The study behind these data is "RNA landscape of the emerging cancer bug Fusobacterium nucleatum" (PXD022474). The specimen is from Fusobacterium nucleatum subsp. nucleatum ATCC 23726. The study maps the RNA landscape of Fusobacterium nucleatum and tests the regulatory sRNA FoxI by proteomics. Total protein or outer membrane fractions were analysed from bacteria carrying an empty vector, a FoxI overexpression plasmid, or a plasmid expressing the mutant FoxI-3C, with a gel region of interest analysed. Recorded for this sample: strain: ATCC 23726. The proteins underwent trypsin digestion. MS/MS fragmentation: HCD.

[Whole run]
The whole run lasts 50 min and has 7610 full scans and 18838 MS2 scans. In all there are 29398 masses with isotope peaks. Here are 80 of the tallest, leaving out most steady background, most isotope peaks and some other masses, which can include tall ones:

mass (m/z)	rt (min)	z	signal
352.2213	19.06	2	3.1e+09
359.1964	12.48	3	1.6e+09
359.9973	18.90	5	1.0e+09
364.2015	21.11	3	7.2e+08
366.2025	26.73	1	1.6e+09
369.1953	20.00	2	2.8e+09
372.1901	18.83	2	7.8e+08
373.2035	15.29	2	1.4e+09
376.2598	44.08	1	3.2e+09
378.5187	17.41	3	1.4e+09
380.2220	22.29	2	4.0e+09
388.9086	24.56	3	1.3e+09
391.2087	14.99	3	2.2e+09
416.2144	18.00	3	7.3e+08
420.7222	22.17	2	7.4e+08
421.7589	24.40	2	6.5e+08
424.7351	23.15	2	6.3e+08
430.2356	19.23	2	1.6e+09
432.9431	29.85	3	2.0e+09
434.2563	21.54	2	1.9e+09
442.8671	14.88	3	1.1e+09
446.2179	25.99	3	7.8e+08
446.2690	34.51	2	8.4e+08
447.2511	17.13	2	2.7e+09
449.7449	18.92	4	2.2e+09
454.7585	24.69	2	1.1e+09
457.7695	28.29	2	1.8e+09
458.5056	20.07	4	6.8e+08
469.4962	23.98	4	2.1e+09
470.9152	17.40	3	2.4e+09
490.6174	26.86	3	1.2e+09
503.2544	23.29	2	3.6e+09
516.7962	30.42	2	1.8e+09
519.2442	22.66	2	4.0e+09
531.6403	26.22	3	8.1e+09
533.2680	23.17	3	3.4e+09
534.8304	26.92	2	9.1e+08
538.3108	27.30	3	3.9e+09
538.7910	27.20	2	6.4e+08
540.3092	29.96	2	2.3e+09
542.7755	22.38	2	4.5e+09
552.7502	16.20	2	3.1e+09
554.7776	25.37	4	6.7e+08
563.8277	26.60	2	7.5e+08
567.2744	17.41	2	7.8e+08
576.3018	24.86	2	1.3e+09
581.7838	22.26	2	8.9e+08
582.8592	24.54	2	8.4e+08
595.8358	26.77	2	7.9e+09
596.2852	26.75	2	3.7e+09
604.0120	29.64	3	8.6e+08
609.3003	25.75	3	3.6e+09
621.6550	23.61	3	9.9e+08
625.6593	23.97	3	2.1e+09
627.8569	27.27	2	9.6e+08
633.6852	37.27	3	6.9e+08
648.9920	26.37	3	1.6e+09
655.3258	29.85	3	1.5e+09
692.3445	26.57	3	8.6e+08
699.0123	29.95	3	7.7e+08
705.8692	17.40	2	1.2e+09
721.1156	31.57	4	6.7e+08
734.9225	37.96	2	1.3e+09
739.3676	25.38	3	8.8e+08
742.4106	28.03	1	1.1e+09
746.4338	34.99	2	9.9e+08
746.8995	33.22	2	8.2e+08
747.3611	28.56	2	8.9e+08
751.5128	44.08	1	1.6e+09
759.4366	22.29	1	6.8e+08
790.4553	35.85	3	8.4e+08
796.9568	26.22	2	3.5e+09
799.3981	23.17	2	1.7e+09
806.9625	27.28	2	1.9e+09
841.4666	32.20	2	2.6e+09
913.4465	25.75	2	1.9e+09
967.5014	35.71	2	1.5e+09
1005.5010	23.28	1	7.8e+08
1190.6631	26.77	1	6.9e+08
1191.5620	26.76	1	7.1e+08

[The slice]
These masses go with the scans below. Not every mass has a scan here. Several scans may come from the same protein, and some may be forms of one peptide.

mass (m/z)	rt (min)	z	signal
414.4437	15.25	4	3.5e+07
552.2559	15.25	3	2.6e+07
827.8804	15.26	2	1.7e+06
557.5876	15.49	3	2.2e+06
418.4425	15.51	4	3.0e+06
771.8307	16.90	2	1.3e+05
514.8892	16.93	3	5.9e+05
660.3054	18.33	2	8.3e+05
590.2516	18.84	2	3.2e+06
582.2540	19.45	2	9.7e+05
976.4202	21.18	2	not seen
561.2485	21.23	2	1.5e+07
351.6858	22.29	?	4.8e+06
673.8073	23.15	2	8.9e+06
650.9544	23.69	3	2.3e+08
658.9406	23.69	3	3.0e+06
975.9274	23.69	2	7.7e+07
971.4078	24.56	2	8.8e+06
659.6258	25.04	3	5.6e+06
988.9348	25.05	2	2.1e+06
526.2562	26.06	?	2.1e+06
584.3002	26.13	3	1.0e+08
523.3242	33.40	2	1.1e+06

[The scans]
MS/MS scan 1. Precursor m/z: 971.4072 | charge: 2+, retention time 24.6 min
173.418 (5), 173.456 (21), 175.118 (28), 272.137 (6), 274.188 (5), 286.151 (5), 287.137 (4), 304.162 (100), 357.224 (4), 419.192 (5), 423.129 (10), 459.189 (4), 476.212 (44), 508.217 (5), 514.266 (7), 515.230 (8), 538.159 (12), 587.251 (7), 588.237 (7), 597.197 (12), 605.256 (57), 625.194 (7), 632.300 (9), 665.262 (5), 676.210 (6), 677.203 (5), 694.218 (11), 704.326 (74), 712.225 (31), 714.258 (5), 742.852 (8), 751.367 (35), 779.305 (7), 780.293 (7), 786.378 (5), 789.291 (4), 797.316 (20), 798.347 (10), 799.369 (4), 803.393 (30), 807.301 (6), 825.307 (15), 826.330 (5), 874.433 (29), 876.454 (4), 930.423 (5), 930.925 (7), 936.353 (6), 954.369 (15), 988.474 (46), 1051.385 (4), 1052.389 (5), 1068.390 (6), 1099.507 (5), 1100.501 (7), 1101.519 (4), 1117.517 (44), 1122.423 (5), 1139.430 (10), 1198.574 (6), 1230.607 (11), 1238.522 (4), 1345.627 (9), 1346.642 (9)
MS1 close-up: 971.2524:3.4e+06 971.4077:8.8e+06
Candidate: SSDC[Trioxidation]RDLENAVVEGDER
Confidence: 85%
Fragment assignments: 175.118 [y1] | 272.137 [internal-RD] | 286.151 [y2-18] | 287.137 [y2-17] | 304.162 [y2] | 419.192 [y3] | 423.129 [internal-DC[Trioxidation]R] | 459.189 [y4-17] | 476.212 [y4] | 514.266 [internal-RDLE] | 538.159 [internal-DC[Trioxidation]RD] | 587.251 [y5-18] | 597.197 [b5] | 605.256 [y5] | 694.218 [b6-18] | 704.326 [y6] | 712.225 [b6] | 742.852 [y13-17^2+] | 751.367 [y13^2+] | 797.316 [a7] | 803.393 [y7] | 807.301 [b7-18] | 825.307 [b7] | 874.433 [y8] | 936.353 [b8-18] | 988.474 [y9] | 1068.390 [b9] | 1099.507 [y10-18] | 1100.501 [y10-17] | 1117.517 [y10] | 1139.430 [b10] | 1230.607 [y11] | 1345.627 [y12] | 1346.642 [y12 iso1]

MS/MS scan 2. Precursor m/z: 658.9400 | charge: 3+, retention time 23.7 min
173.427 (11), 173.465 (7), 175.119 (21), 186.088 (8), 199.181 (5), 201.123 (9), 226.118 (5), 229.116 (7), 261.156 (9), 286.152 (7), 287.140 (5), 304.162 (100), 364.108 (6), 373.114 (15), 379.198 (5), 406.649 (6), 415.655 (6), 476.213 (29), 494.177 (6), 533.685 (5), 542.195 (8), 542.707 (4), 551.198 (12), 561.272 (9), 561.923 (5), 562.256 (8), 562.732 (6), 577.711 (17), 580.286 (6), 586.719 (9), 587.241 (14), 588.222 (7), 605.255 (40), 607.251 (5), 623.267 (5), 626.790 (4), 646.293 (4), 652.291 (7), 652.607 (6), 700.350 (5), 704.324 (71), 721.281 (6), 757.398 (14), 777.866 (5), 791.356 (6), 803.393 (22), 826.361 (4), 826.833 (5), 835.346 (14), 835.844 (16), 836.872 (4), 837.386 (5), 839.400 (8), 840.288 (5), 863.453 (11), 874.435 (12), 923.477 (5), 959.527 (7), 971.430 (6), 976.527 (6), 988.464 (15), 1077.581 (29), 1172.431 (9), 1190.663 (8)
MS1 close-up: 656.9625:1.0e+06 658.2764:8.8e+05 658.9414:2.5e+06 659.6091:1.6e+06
Relative to scan 1, this peptide measures about 33.00 Da heavier. Shared peaks include that scan's y1, y2, y4, y5, y6, y7, y8 and y9. Shifted by that mass: scan 1's b10 to 1172.431.
Candidate: SSDC[Carbamidomethyl]RDLENAVVEGDER and an aluminium ion in place of three protons (+23.958 Da), position not fixed by the fragments
Confidence: 90%
Fragment assignments: 175.119 [y1] | 186.088 [internal-NA] | 286.152 [y2-18] | 287.140 [y2-17] | 304.162 [y2] | 364.108 [b6-18^2+] | 373.114 [b6^2+] | 476.213 [y4] | 494.177 [b8^2+] | 542.195 [b9-18^2+] | 551.198 [b9^2+] | 577.711 [b10-18^2+] | 586.719 [b10^2+] | 587.241 [y5-18] | 588.222 [y5-17] | 605.255 [y5] | 704.324 [y6] | 803.393 [y7] | 840.288 [b7-18] | 874.435 [y8] | 971.430 [y9-17] | 988.464 [y9] | 1172.431 [b10]

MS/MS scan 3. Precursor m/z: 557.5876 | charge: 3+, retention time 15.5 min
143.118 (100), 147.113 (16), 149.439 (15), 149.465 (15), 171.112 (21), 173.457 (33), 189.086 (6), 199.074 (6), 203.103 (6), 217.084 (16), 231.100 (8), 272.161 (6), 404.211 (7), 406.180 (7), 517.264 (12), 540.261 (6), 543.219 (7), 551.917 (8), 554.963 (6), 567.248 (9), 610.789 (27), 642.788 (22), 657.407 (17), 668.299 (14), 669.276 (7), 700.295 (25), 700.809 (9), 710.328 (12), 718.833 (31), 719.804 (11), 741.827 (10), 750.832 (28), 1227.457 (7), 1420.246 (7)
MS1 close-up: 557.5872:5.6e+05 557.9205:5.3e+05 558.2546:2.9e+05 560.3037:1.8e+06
Candidate: GLTDAQM[Dioxidation]DDRM[Oxidation]NKK
Confidence: 40%
Fragment assignments: 143.118 [a2] | 147.113 [y1] | 171.112 [b2] | 189.086 [internal-TD-28] | 217.084 [internal-TD] | 272.161 [b3] | 404.211 [y6^2+] | 551.917 [precursor-17^3+] | 610.789 [y10-64^2+] | 642.788 [y10^2+] | 668.299 [y11-64^2+] | 700.295 [y11^2+] | 741.827 [y12-18^2+] | 750.832 [y12^2+]

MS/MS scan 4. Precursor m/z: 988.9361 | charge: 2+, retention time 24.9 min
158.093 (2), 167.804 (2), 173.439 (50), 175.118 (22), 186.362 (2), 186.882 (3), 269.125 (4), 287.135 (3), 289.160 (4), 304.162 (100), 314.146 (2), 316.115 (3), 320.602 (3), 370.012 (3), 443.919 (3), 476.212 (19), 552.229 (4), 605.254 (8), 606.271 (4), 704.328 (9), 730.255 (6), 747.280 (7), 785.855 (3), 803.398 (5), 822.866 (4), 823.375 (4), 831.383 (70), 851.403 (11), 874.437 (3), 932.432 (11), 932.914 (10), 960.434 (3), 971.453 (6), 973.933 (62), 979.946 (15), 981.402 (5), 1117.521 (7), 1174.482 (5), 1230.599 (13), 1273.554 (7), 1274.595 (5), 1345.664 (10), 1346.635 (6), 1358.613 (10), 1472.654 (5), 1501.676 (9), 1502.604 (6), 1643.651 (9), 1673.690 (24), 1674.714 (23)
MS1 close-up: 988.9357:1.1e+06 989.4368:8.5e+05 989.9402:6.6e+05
Compared with scan 2, the neutral mass is about 2.06 Da heavier. Shared peaks include scan 2's y1, y2, y4, y5, y6, y7 and y8. Shifted by that mass, divided by the ion's charge: scan 2's b9^2+ to 552.229, b10 to 1174.482.
Candidate: [Delta:H(2)C(2)]-SSDC[Carbamidomethyl]RDLENAVVEGDER
Confidence: 85%
Fragment assignments: 158.093 [y1-17] | 175.118 [y1] | 287.135 [y2-17] | 304.162 [y2] | 316.115 [b3] | 476.212 [y4] | 552.229 [b9^2+] | 605.254 [y5] | 704.328 [y6] | 730.255 [b6-17] | 747.280 [b6] | 803.398 [y7] | 822.866 [y14-17^2+] | 823.375 [y14-17^2+ iso1] | 831.383 [y14^2+] | 874.437 [y8] | 971.453 [y9-17] | 979.946 [precursor-18^2+] | 1117.521 [y10] | 1174.482 [b10] | 1230.599 [y11] | 1273.554 [b11] | 1501.676 [b13] | 1673.690 [b15]

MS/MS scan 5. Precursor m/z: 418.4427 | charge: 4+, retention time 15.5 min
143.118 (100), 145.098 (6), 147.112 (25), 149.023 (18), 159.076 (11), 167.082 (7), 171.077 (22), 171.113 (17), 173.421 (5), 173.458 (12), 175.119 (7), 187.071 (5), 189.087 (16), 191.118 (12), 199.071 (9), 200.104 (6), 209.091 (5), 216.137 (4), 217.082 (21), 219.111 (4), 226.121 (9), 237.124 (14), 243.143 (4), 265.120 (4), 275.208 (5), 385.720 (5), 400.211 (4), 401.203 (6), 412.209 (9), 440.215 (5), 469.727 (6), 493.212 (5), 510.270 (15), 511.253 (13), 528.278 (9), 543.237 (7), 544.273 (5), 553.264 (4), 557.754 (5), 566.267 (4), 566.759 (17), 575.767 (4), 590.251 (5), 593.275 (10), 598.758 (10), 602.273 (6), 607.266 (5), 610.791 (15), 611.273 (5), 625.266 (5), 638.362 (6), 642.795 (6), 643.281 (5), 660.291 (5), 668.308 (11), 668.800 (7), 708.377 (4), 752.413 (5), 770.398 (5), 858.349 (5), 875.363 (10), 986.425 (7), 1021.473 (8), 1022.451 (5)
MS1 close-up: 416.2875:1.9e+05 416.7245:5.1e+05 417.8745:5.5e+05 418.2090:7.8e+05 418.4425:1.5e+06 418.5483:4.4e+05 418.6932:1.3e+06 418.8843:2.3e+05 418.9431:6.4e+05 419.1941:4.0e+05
Candidate: GLTDAQM[Oxidation]DDRM[Dioxidation]NKK
Confidence: 85%
Fragment assignments: 143.118 [a2] | 147.112 [y1] | 171.113 [b2] | 275.208 [y2] | 401.203 [internal-LTDA] | 412.209 [y6^2+] | 440.215 [b5-18] | 469.727 [y7^2+] | 543.237 [y8^2+] | 598.758 [y9-17^2+] | 607.266 [y9^2+] | 610.791 [y10-64^2+] | 642.795 [y10^2+] | 708.377 [y5] | 1021.473 [y8-64]

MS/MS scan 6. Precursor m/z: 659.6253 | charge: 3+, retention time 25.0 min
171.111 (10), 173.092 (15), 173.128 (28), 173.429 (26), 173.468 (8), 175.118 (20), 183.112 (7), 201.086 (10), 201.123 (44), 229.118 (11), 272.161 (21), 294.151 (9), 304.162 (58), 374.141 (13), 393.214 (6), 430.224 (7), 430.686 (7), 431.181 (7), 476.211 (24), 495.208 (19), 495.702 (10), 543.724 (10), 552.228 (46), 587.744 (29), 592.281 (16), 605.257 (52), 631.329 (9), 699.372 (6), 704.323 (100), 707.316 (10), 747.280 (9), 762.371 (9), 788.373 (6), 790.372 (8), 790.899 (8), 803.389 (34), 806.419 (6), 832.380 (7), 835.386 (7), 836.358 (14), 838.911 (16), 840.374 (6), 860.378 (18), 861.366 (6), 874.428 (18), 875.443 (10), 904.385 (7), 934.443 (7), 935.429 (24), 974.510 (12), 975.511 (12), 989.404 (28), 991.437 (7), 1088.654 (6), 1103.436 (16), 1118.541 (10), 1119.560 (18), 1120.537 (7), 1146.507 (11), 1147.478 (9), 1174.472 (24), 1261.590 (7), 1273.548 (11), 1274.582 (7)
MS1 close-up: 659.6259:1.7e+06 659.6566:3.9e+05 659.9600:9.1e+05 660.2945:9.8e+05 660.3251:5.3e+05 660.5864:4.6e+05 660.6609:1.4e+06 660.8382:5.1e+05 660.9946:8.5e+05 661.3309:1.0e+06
Same neutral mass as scan 4, in a different charge state and at about the same time. Recurring here: scan 4's b11, y1, y2, y4, y5, y6, y7 and y8.
Candidate: [Delta:H(2)C(2)]-SSDC[Carbamidomethyl]RDLENAVVEGDER
Confidence: 80%
Fragment assignments: 171.111 [internal-AV] | 173.092 [a2] | 175.118 [y1] | 201.086 [b2] | 201.123 [internal-DL-28] | 229.118 [internal-DL] | 304.162 [y2] | 374.141 [b6^2+] | 430.686 [b7^2+] | 476.211 [y4] | 495.208 [b8^2+] | 552.228 [b9^2+] | 587.744 [b10^2+] | 605.257 [y5] | 704.323 [y6] | 747.280 [b6] | 803.389 [y7] | 874.428 [y8] | 989.404 [b8] | 1103.436 [b9] | 1174.472 [b10] | 1273.548 [b11]

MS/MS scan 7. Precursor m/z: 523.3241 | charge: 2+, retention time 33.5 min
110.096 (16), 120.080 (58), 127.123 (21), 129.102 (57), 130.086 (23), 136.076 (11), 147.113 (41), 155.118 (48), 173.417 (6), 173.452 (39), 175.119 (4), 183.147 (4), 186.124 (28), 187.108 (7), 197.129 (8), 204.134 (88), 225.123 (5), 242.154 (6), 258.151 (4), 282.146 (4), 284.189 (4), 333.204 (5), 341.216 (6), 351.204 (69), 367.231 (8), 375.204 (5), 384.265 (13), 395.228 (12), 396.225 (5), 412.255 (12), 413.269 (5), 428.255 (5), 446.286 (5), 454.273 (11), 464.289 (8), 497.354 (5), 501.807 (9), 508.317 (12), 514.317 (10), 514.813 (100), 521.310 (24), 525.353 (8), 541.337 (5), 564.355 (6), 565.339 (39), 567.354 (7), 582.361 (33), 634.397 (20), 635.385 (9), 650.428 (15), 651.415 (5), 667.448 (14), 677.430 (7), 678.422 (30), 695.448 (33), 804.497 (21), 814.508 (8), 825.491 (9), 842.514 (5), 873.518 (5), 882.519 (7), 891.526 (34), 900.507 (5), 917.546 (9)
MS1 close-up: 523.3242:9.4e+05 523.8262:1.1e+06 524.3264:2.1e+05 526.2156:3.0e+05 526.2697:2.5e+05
Candidate: [Delta:H(2)C(2)]-KSGILGLFGK
Confidence: 90%
Fragment assignments: 120.080 [imm(F)] | 127.123 [a1] | 129.102 [y1-18] | 130.086 [y1-17] | 147.113 [y1] | 155.118 [b1] | 186.124 [y2-18] | 187.108 [y2-17] | 204.134 [y2] | 225.123 [b2-17] | 242.154 [b2] | 282.146 [b3-17] | 341.216 [internal-GILG] | 351.204 [y3] | 375.204 [internal-GLFG] | 395.228 [b4-17] | 412.255 [b4] | 464.289 [y4] | 508.317 [b5-17] | 514.317 [precursor-18^2+] | 514.813 [precursor-17^2+] | 521.310 [y5] | 564.355 [b6-18] | 565.339 [b6-17] | 582.361 [b6] | 634.397 [y6] | 667.448 [a7] | 677.430 [b7-18] | 678.422 [b7-17] | 695.448 [b7] | 804.497 [y8] | 825.491 [b8-17] | 842.514 [b8] | 873.518 [y9-18] | 882.519 [b9-17] | 891.526 [y9]

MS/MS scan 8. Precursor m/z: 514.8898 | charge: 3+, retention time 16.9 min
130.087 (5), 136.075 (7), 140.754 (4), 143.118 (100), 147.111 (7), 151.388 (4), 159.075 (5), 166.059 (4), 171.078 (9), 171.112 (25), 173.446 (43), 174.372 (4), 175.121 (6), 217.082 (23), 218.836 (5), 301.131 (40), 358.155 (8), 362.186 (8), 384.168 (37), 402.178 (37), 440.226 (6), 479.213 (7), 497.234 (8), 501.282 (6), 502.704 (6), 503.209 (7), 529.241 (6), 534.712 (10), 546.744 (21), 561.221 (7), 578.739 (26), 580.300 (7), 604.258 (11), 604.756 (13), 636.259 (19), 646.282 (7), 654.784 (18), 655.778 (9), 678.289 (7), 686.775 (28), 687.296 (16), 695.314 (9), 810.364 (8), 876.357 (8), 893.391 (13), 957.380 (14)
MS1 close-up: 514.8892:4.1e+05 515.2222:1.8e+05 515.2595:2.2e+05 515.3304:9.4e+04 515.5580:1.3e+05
Relative to scan 5, this peptide measures about 128.09 Da lighter. Shared peaks include scan 5's b2 and y1. Shifted by that mass, divided by the ion's charge: scan 5's y10^2+ to 578.739 (y9^2+ here).
Candidate: GLTDAQM[Oxidation]DDRM[Dioxidation]NK
Confidence: 85%
Fragment assignments: 130.087 [y1-17] | 143.118 [a2] | 147.111 [y1] | 171.112 [b2] | 534.712 [y8-17^2+] | 546.744 [y9-64^2+] | 578.739 [y9^2+] | 604.258 [y10-64^2+] | 604.756 [y10-64^2+ iso1] | 636.259 [y10^2+] | 678.289 [y5-17] | 686.775 [y11^2+] | 695.314 [y5] | 957.380 [y7]

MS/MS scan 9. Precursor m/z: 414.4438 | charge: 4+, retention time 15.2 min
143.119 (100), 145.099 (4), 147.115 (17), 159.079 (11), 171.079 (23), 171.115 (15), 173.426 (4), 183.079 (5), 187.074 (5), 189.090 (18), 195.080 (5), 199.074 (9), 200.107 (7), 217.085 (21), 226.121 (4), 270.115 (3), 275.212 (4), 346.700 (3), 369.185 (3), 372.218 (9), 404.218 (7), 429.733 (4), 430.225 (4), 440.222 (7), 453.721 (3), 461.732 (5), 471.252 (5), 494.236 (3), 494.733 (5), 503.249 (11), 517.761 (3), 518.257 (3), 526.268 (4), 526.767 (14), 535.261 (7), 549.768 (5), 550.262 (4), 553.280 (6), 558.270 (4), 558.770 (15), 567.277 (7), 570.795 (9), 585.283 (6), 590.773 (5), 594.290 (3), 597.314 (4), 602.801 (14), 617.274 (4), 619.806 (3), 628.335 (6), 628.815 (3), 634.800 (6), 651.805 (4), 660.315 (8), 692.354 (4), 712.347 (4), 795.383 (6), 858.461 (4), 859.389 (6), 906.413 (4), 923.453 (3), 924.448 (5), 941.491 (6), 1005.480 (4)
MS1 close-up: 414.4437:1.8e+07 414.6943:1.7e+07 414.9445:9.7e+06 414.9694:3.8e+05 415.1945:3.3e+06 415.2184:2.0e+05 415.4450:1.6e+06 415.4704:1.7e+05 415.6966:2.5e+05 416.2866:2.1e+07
Against scan 5, the neutral mass is about 16.00 Da lighter. The peaks in common include scan 5's b2, y1 and y2. Shifted by that mass, divided by the ion's charge: that scan's y6^2+ to 404.218, y7^2+ to 461.732, y10^2+ to 634.800.
Candidate: GLTDAQM[Oxidation]DDRM[Oxidation]NKK
Confidence: 99%
Fragment assignments: 143.119 [a2] | 147.115 [y1] | 171.115 [b2] | 275.212 [y2] | 346.700 [y5^2+] | 369.185 [b4-18] | 372.218 [y6-64^2+] | 404.218 [y6^2+] | 429.733 [y7-64^2+] | 440.222 [b5-18] | 461.732 [y7^2+] | 590.773 [y9-17^2+] | 602.801 [y10-64^2+] | 634.800 [y10^2+] | 858.461 [y7-64]

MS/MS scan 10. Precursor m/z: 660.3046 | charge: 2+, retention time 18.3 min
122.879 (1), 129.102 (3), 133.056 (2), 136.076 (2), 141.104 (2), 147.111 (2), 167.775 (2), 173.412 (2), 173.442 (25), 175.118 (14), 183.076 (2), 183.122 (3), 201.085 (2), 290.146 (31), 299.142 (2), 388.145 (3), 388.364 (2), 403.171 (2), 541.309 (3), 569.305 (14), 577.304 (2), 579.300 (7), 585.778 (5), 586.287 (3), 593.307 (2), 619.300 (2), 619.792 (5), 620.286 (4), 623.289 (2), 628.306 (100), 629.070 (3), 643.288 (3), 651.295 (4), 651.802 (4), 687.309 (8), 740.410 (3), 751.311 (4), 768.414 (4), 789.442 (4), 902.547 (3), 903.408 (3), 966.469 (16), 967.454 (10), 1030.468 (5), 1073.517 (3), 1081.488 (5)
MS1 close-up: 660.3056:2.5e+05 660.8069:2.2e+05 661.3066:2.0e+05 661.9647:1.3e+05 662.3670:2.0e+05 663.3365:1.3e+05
Candidate: [Delta:H(2)C(2)]-RGLTDAQM[Oxidation]DDR
Confidence: 85%
Fragment assignments: 175.118 [y1] | 183.122 [b1] | 290.146 [y2] | 388.145 [y3-17] | 541.309 [a5] | 569.305 [b5] | 628.306 [precursor-64^2+] | 651.295 [precursor-18^2+] | 651.802 [precursor-17^2+] | 687.309 [y6-64] | 740.410 [a7] | 751.311 [y6] | 768.414 [b7] | 966.469 [b9-64] | 1030.468 [b9] | 1081.488 [b10-64]

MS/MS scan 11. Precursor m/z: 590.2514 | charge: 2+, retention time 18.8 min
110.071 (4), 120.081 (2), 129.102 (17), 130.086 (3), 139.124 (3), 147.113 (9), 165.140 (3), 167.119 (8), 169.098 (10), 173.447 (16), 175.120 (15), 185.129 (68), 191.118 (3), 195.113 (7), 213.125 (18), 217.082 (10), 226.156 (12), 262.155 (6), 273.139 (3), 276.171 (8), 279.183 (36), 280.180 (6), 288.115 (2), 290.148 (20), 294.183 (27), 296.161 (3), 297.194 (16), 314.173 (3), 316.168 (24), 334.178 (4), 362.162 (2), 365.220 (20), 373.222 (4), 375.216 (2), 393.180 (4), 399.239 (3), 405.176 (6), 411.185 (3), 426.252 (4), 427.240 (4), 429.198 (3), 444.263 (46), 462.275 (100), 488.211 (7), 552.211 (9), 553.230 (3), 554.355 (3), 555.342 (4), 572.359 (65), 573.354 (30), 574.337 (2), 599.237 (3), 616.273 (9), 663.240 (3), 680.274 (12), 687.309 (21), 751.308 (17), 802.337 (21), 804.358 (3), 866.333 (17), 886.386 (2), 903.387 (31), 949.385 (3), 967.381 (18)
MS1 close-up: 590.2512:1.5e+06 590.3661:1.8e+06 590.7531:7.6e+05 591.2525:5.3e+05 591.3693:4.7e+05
Against scan 10, the neutral mass is about 140.11 Da lighter. The peaks in common include scan 10's y1, y2 and y6. Moved by the same mass: that scan's b5 to 429.198 (b4 here).
Candidate: [Acetyl]-GLTDAQM[Oxidation]DDR
Confidence: 80%
Fragment assignments: 175.120 [y1] | 185.129 [a2] | 195.113 [b2-18] | 213.125 [b2] | 290.148 [y2] | 296.161 [b3-18] | 314.173 [b3] | 405.176 [y3] | 411.185 [b4-18] | 429.198 [b4] | 488.211 [y4-64] | 552.211 [y4] | 616.273 [y5-64] | 663.240 [y5-17] | 680.274 [y5] | 687.309 [y6-64] | 751.308 [y6] | 802.337 [y7-64] | 866.333 [y7] | 903.387 [y8-64] | 949.385 [y8-18] | 967.381 [y8]

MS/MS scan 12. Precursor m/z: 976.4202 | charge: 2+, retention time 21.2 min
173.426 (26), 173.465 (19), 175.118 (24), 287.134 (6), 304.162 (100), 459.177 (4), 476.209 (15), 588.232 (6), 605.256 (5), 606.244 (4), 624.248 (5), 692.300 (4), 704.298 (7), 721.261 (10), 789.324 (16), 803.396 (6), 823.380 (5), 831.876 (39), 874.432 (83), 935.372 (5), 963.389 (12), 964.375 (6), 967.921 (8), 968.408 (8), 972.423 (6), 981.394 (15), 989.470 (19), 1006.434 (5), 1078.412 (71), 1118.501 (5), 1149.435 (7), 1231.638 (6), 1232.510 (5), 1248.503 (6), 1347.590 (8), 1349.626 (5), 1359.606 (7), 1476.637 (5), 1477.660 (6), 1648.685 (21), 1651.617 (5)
Against scan 1, this peptide measures about 10.03 Da heavier. The peaks in common include scan 1's y1, y2, y4, y5, y7 and y8. Shifted by that mass: that scan's b9 to 1078.412, b10 to 1149.435.
Candidate: SSDC[Carbamidomethyl]RDLEN[Deamidated]AVVEGDER
Confidence: 99%
Fragment assignments: 175.118 [y1] | 287.134 [y2-17] | 304.162 [y2] | 459.177 [y4-17] | 476.209 [y4] | 588.232 [y5-17] | 605.256 [y5] | 721.261 [b6] | 803.396 [y7] | 831.876 [y14^2+] | 874.432 [y8] | 963.389 [b8] | 967.921 [precursor-17^2+] | 972.423 [y9-17] | 989.470 [y9] | 1078.412 [b9] | 1118.501 [y10] | 1149.435 [b10] | 1248.503 [b11] | 1347.590 [b12] | 1476.637 [b13] | 1648.685 [b15]

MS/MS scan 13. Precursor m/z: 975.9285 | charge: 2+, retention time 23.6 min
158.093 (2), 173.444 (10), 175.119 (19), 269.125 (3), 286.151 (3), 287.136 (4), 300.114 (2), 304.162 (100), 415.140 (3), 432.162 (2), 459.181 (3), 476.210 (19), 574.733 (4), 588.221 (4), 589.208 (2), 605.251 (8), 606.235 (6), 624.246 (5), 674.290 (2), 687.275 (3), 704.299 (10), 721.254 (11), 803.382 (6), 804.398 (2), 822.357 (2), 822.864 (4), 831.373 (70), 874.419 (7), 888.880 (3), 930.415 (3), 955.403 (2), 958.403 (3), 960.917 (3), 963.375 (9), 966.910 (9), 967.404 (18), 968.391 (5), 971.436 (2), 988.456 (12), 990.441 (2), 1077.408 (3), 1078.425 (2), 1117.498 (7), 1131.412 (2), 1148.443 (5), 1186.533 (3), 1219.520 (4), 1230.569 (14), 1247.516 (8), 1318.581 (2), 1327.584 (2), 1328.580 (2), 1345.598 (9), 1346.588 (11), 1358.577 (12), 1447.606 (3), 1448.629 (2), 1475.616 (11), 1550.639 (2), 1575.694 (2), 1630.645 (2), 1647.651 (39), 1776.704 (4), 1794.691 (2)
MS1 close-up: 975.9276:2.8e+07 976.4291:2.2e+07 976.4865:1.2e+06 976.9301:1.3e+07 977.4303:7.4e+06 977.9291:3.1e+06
Compared with scan 12, this peptide measures about 0.98 Da lighter. Recurring here: scan 12's b6, b8, y1, y2, y4, y5, y7 and y8. Moved by the same mass: scan 12's b9 to 1077.408, b10 to 1148.443, b11 to 1247.516, b12 to 1346.588, y10 to 1117.498.
Candidate: SSDC[Carbamidomethyl]RDLENAVVEGDER
Confidence: 99%
Fragment assignments: 158.093 [y1-17] | 175.119 [y1] | 286.151 [y2-18] | 287.136 [y2-17] | 304.162 [y2] | 432.162 [internal-DC[Carbamidomethyl]R] | 459.181 [y4-17] | 476.210 [y4] | 574.733 [b10^2+] | 588.221 [b5-18] | 589.208 [b5-17] | 605.251 [y5] | 606.235 [b5] | 687.275 [y6-17] | 721.254 [b6] | 803.382 [y7] | 822.357 [y14-18^2+] | 822.864 [y14-17^2+] | 831.373 [y14^2+] | 874.419 [y8] | 888.880 [b16^2+] | 963.375 [b8] | 966.910 [precursor-18^2+] | 967.404 [precursor-17^2+] | 971.436 [y9-17] | 988.456 [y9] | 1077.408 [b9] | 1117.498 [y10] | 1131.412 [b10-17] | 1148.443 [b10] | 1219.520 [a11] | 1230.569 [y11] | 1247.516 [b11] | 1327.584 [y12-18] | 1328.580 [b12-18] | 1345.598 [y12] | 1346.588 [b12] | 1475.616 [b13] | 1630.645 [b15-17] | 1647.651 [b15] | 1776.704 [b16]

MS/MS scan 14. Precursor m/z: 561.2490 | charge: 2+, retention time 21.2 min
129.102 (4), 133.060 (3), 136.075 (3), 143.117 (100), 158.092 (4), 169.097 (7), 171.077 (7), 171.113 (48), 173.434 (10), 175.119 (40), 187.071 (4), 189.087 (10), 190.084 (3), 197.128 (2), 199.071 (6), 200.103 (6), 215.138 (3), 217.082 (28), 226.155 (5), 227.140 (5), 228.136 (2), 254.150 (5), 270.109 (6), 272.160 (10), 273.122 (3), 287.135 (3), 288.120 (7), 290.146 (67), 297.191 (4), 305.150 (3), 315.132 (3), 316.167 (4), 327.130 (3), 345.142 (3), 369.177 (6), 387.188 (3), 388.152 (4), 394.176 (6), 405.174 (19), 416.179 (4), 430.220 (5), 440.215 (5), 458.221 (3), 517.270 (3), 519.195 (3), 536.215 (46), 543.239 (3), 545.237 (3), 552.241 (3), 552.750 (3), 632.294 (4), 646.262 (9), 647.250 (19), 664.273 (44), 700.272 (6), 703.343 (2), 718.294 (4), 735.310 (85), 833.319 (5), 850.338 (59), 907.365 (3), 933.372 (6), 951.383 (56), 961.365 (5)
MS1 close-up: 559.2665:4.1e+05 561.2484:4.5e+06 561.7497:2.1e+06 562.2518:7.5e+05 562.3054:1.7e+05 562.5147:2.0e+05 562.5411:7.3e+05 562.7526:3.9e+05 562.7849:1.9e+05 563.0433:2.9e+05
Candidate: GLTDAQMDDR
Confidence: 99%
Fragment assignments: 143.117 [a2] | 158.092 [y1-17] | 171.113 [b2] | 175.119 [y1] | 187.071 [internal-DA] | 189.087 [internal-TD-28] | 197.128 [internal-LT-18] | 199.071 [internal-TD-18] | 200.103 [internal-AQ] | 215.138 [internal-LT] | 217.082 [internal-TD] | 254.150 [b3-18] | 270.109 [internal-TDA-18] | 272.160 [b3] | 273.122 [y2-17] | 288.120 [internal-TDA] | 290.146 [y2] | 315.132 [internal-DAQ] | 369.177 [b4-18] | 387.188 [b4] | 405.174 [y3] | 416.179 [internal-TDAQ] | 440.215 [b5-18] | 458.221 [b5] | 536.215 [y4] | 552.241 [precursor-18^2+] | 646.262 [y5-18] | 647.250 [y5-17] | 664.273 [y5] | 735.310 [y6] | 833.319 [y7-17] | 850.338 [y7] | 933.372 [y8-18] | 951.383 [y8]

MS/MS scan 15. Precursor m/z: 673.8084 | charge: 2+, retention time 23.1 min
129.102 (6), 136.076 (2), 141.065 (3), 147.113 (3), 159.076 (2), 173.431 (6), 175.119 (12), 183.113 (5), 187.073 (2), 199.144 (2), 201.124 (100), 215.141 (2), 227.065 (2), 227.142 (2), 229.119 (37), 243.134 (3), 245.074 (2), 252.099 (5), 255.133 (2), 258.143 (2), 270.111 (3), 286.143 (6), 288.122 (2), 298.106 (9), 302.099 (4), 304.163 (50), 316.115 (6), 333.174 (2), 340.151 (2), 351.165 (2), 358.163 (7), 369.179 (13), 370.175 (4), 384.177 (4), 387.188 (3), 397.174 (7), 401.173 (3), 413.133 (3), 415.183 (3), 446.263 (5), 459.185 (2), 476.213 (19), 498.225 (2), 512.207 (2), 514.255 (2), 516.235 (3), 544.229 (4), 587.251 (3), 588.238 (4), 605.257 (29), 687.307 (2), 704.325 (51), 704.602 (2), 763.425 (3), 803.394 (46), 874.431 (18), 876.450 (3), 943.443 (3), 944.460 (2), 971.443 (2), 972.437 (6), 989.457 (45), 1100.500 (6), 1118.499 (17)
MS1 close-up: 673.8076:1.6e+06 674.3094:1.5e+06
Against scan 12, this peptide measures about 605.22 Da lighter. Recurring here: scan 12's y1, y2, y4, y5, y7, y8, y9 and y10. Moved by the same mass: scan 12's b8 to 358.163 (b3 here).
Candidate: DLEN[Deamidated]AVVEGDER
Confidence: 99%
Fragment assignments: 159.076 [internal-N[Deamidated]A-28] | 175.119 [y1] | 187.073 [internal-N[Deamidated]A] | 199.144 [internal-VV] | 201.124 [a2] | 215.141 [internal-LE-28] | 229.119 [b2] | 243.134 [internal-LE] | 286.143 [internal-N[Deamidated]AV] | 298.106 [internal-EN[Deamidated]A-18] | 302.099 [internal-EGD] | 304.163 [y2] | 316.115 [internal-EN[Deamidated]A] | 340.151 [b3-18] | 358.163 [b3] | 415.183 [internal-EN[Deamidated]AV] | 459.185 [y4-17] | 476.213 [y4] | 516.235 [a5] | 544.229 [b5] | 605.257 [y5] | 704.325 [y6] | 803.394 [y7] | 874.431 [y8] | 971.443 [y9-18] | 972.437 [y9-17] | 989.457 [y9] | 1100.500 [y10-18] | 1118.499 [y10]

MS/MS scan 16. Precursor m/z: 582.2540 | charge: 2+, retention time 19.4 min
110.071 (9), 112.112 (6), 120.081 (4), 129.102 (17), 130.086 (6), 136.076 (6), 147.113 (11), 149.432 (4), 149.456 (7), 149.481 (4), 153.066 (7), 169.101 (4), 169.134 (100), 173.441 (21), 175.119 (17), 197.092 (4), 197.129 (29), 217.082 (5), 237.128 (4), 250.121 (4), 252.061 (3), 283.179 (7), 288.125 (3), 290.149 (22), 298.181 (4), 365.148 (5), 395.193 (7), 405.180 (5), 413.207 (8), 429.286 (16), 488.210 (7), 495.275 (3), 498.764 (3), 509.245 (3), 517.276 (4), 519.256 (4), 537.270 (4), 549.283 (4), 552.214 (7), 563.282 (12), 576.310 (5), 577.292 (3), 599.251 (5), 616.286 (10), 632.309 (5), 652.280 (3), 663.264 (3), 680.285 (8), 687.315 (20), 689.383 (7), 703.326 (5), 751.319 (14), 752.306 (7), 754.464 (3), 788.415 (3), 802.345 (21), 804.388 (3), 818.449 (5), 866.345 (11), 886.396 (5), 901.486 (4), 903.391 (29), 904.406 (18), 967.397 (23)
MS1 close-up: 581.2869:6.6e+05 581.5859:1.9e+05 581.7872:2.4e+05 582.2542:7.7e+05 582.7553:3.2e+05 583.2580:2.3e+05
Against scan 10, this peptide measures about 156.10 Da lighter. Recurring here: that scan's y1, y2 and y6. Shifted by that mass: scan 10's b5 to 413.207 (b4 here).
Candidate: [Delta:H(2)C(2)]-GLTDAQM[Oxidation]DDR
Confidence: 85%
Fragment assignments: 169.134 [a2] | 175.119 [y1] | 197.129 [b2] | 290.149 [y2] | 298.181 [b3] | 395.193 [b4-18] | 405.180 [y3] | 413.207 [b4] | 552.214 [y4] | 680.285 [y5] | 687.315 [y6-64] | 751.319 [y6] | 802.345 [y7-64] | 866.345 [y7] | 903.391 [y8-64] | 967.397 [y8]

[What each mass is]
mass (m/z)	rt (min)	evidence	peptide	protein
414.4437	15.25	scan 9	GLTDAQM[Oxidation]DDRM[Oxidation]NKK	ackA
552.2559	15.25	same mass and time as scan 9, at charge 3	GLTDAQM[Oxidation]DDRM[Oxidation]NKK	ackA
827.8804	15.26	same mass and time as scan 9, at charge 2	GLTDAQM[Oxidation]DDRM[Oxidation]NKK	ackA
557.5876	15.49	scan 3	GLTDAQM[Dioxidation]DDRM[Oxidation]NKK (only a guess)	ackA, if the peptide is right
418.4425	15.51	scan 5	GLTDAQM[Oxidation]DDRM[Dioxidation]NKK	ackA
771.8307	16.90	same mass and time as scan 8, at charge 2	GLTDAQM[Oxidation]DDRM[Dioxidation]NK	ackA
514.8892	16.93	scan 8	GLTDAQM[Oxidation]DDRM[Dioxidation]NK	ackA
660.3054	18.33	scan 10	[Delta:H(2)C(2)]-RGLTDAQM[Oxidation]DDR	ackA
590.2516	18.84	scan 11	[Acetyl]-GLTDAQM[Oxidation]DDR (uncertain)	ackA, if the peptide is right
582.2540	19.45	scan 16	[Delta:H(2)C(2)]-GLTDAQM[Oxidation]DDR	ackA
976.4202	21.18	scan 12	SSDC[Carbamidomethyl]RDLEN[Deamidated]AVVEGDER	ackA
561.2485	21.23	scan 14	GLTDAQMDDR	ackA
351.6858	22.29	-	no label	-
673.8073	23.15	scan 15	DLEN[Deamidated]AVVEGDER	ackA
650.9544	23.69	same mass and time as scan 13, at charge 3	SSDC[Carbamidomethyl]RDLENAVVEGDER	ackA
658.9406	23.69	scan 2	SSDC[Carbamidomethyl]RDLENAVVEGDER with an aluminium ion in place of three protons (+23.958 Da); the site is not settled	ackA
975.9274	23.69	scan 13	SSDC[Carbamidomethyl]RDLENAVVEGDER	ackA
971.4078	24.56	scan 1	SSDC[Trioxidation]RDLENAVVEGDER	ackA
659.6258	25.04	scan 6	[Delta:H(2)C(2)]-SSDC[Carbamidomethyl]RDLENAVVEGDER (uncertain)	ackA, if the peptide is right
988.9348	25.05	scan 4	[Delta:H(2)C(2)]-SSDC[Carbamidomethyl]RDLENAVVEGDER	ackA
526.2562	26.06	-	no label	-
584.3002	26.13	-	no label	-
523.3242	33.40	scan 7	[Delta:H(2)C(2)]-KSGILGLFGK	ackA

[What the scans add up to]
- Scans 1, 2, 4, 5, 7, 8, 9, 10, 12, 13, 14, 15 and 16: 7 peptides of Acetate kinase (ackA, Q8RED7). These scans cover residues 257-297 of its 398 residues. Scans 3, 6 and 11 may belong here too.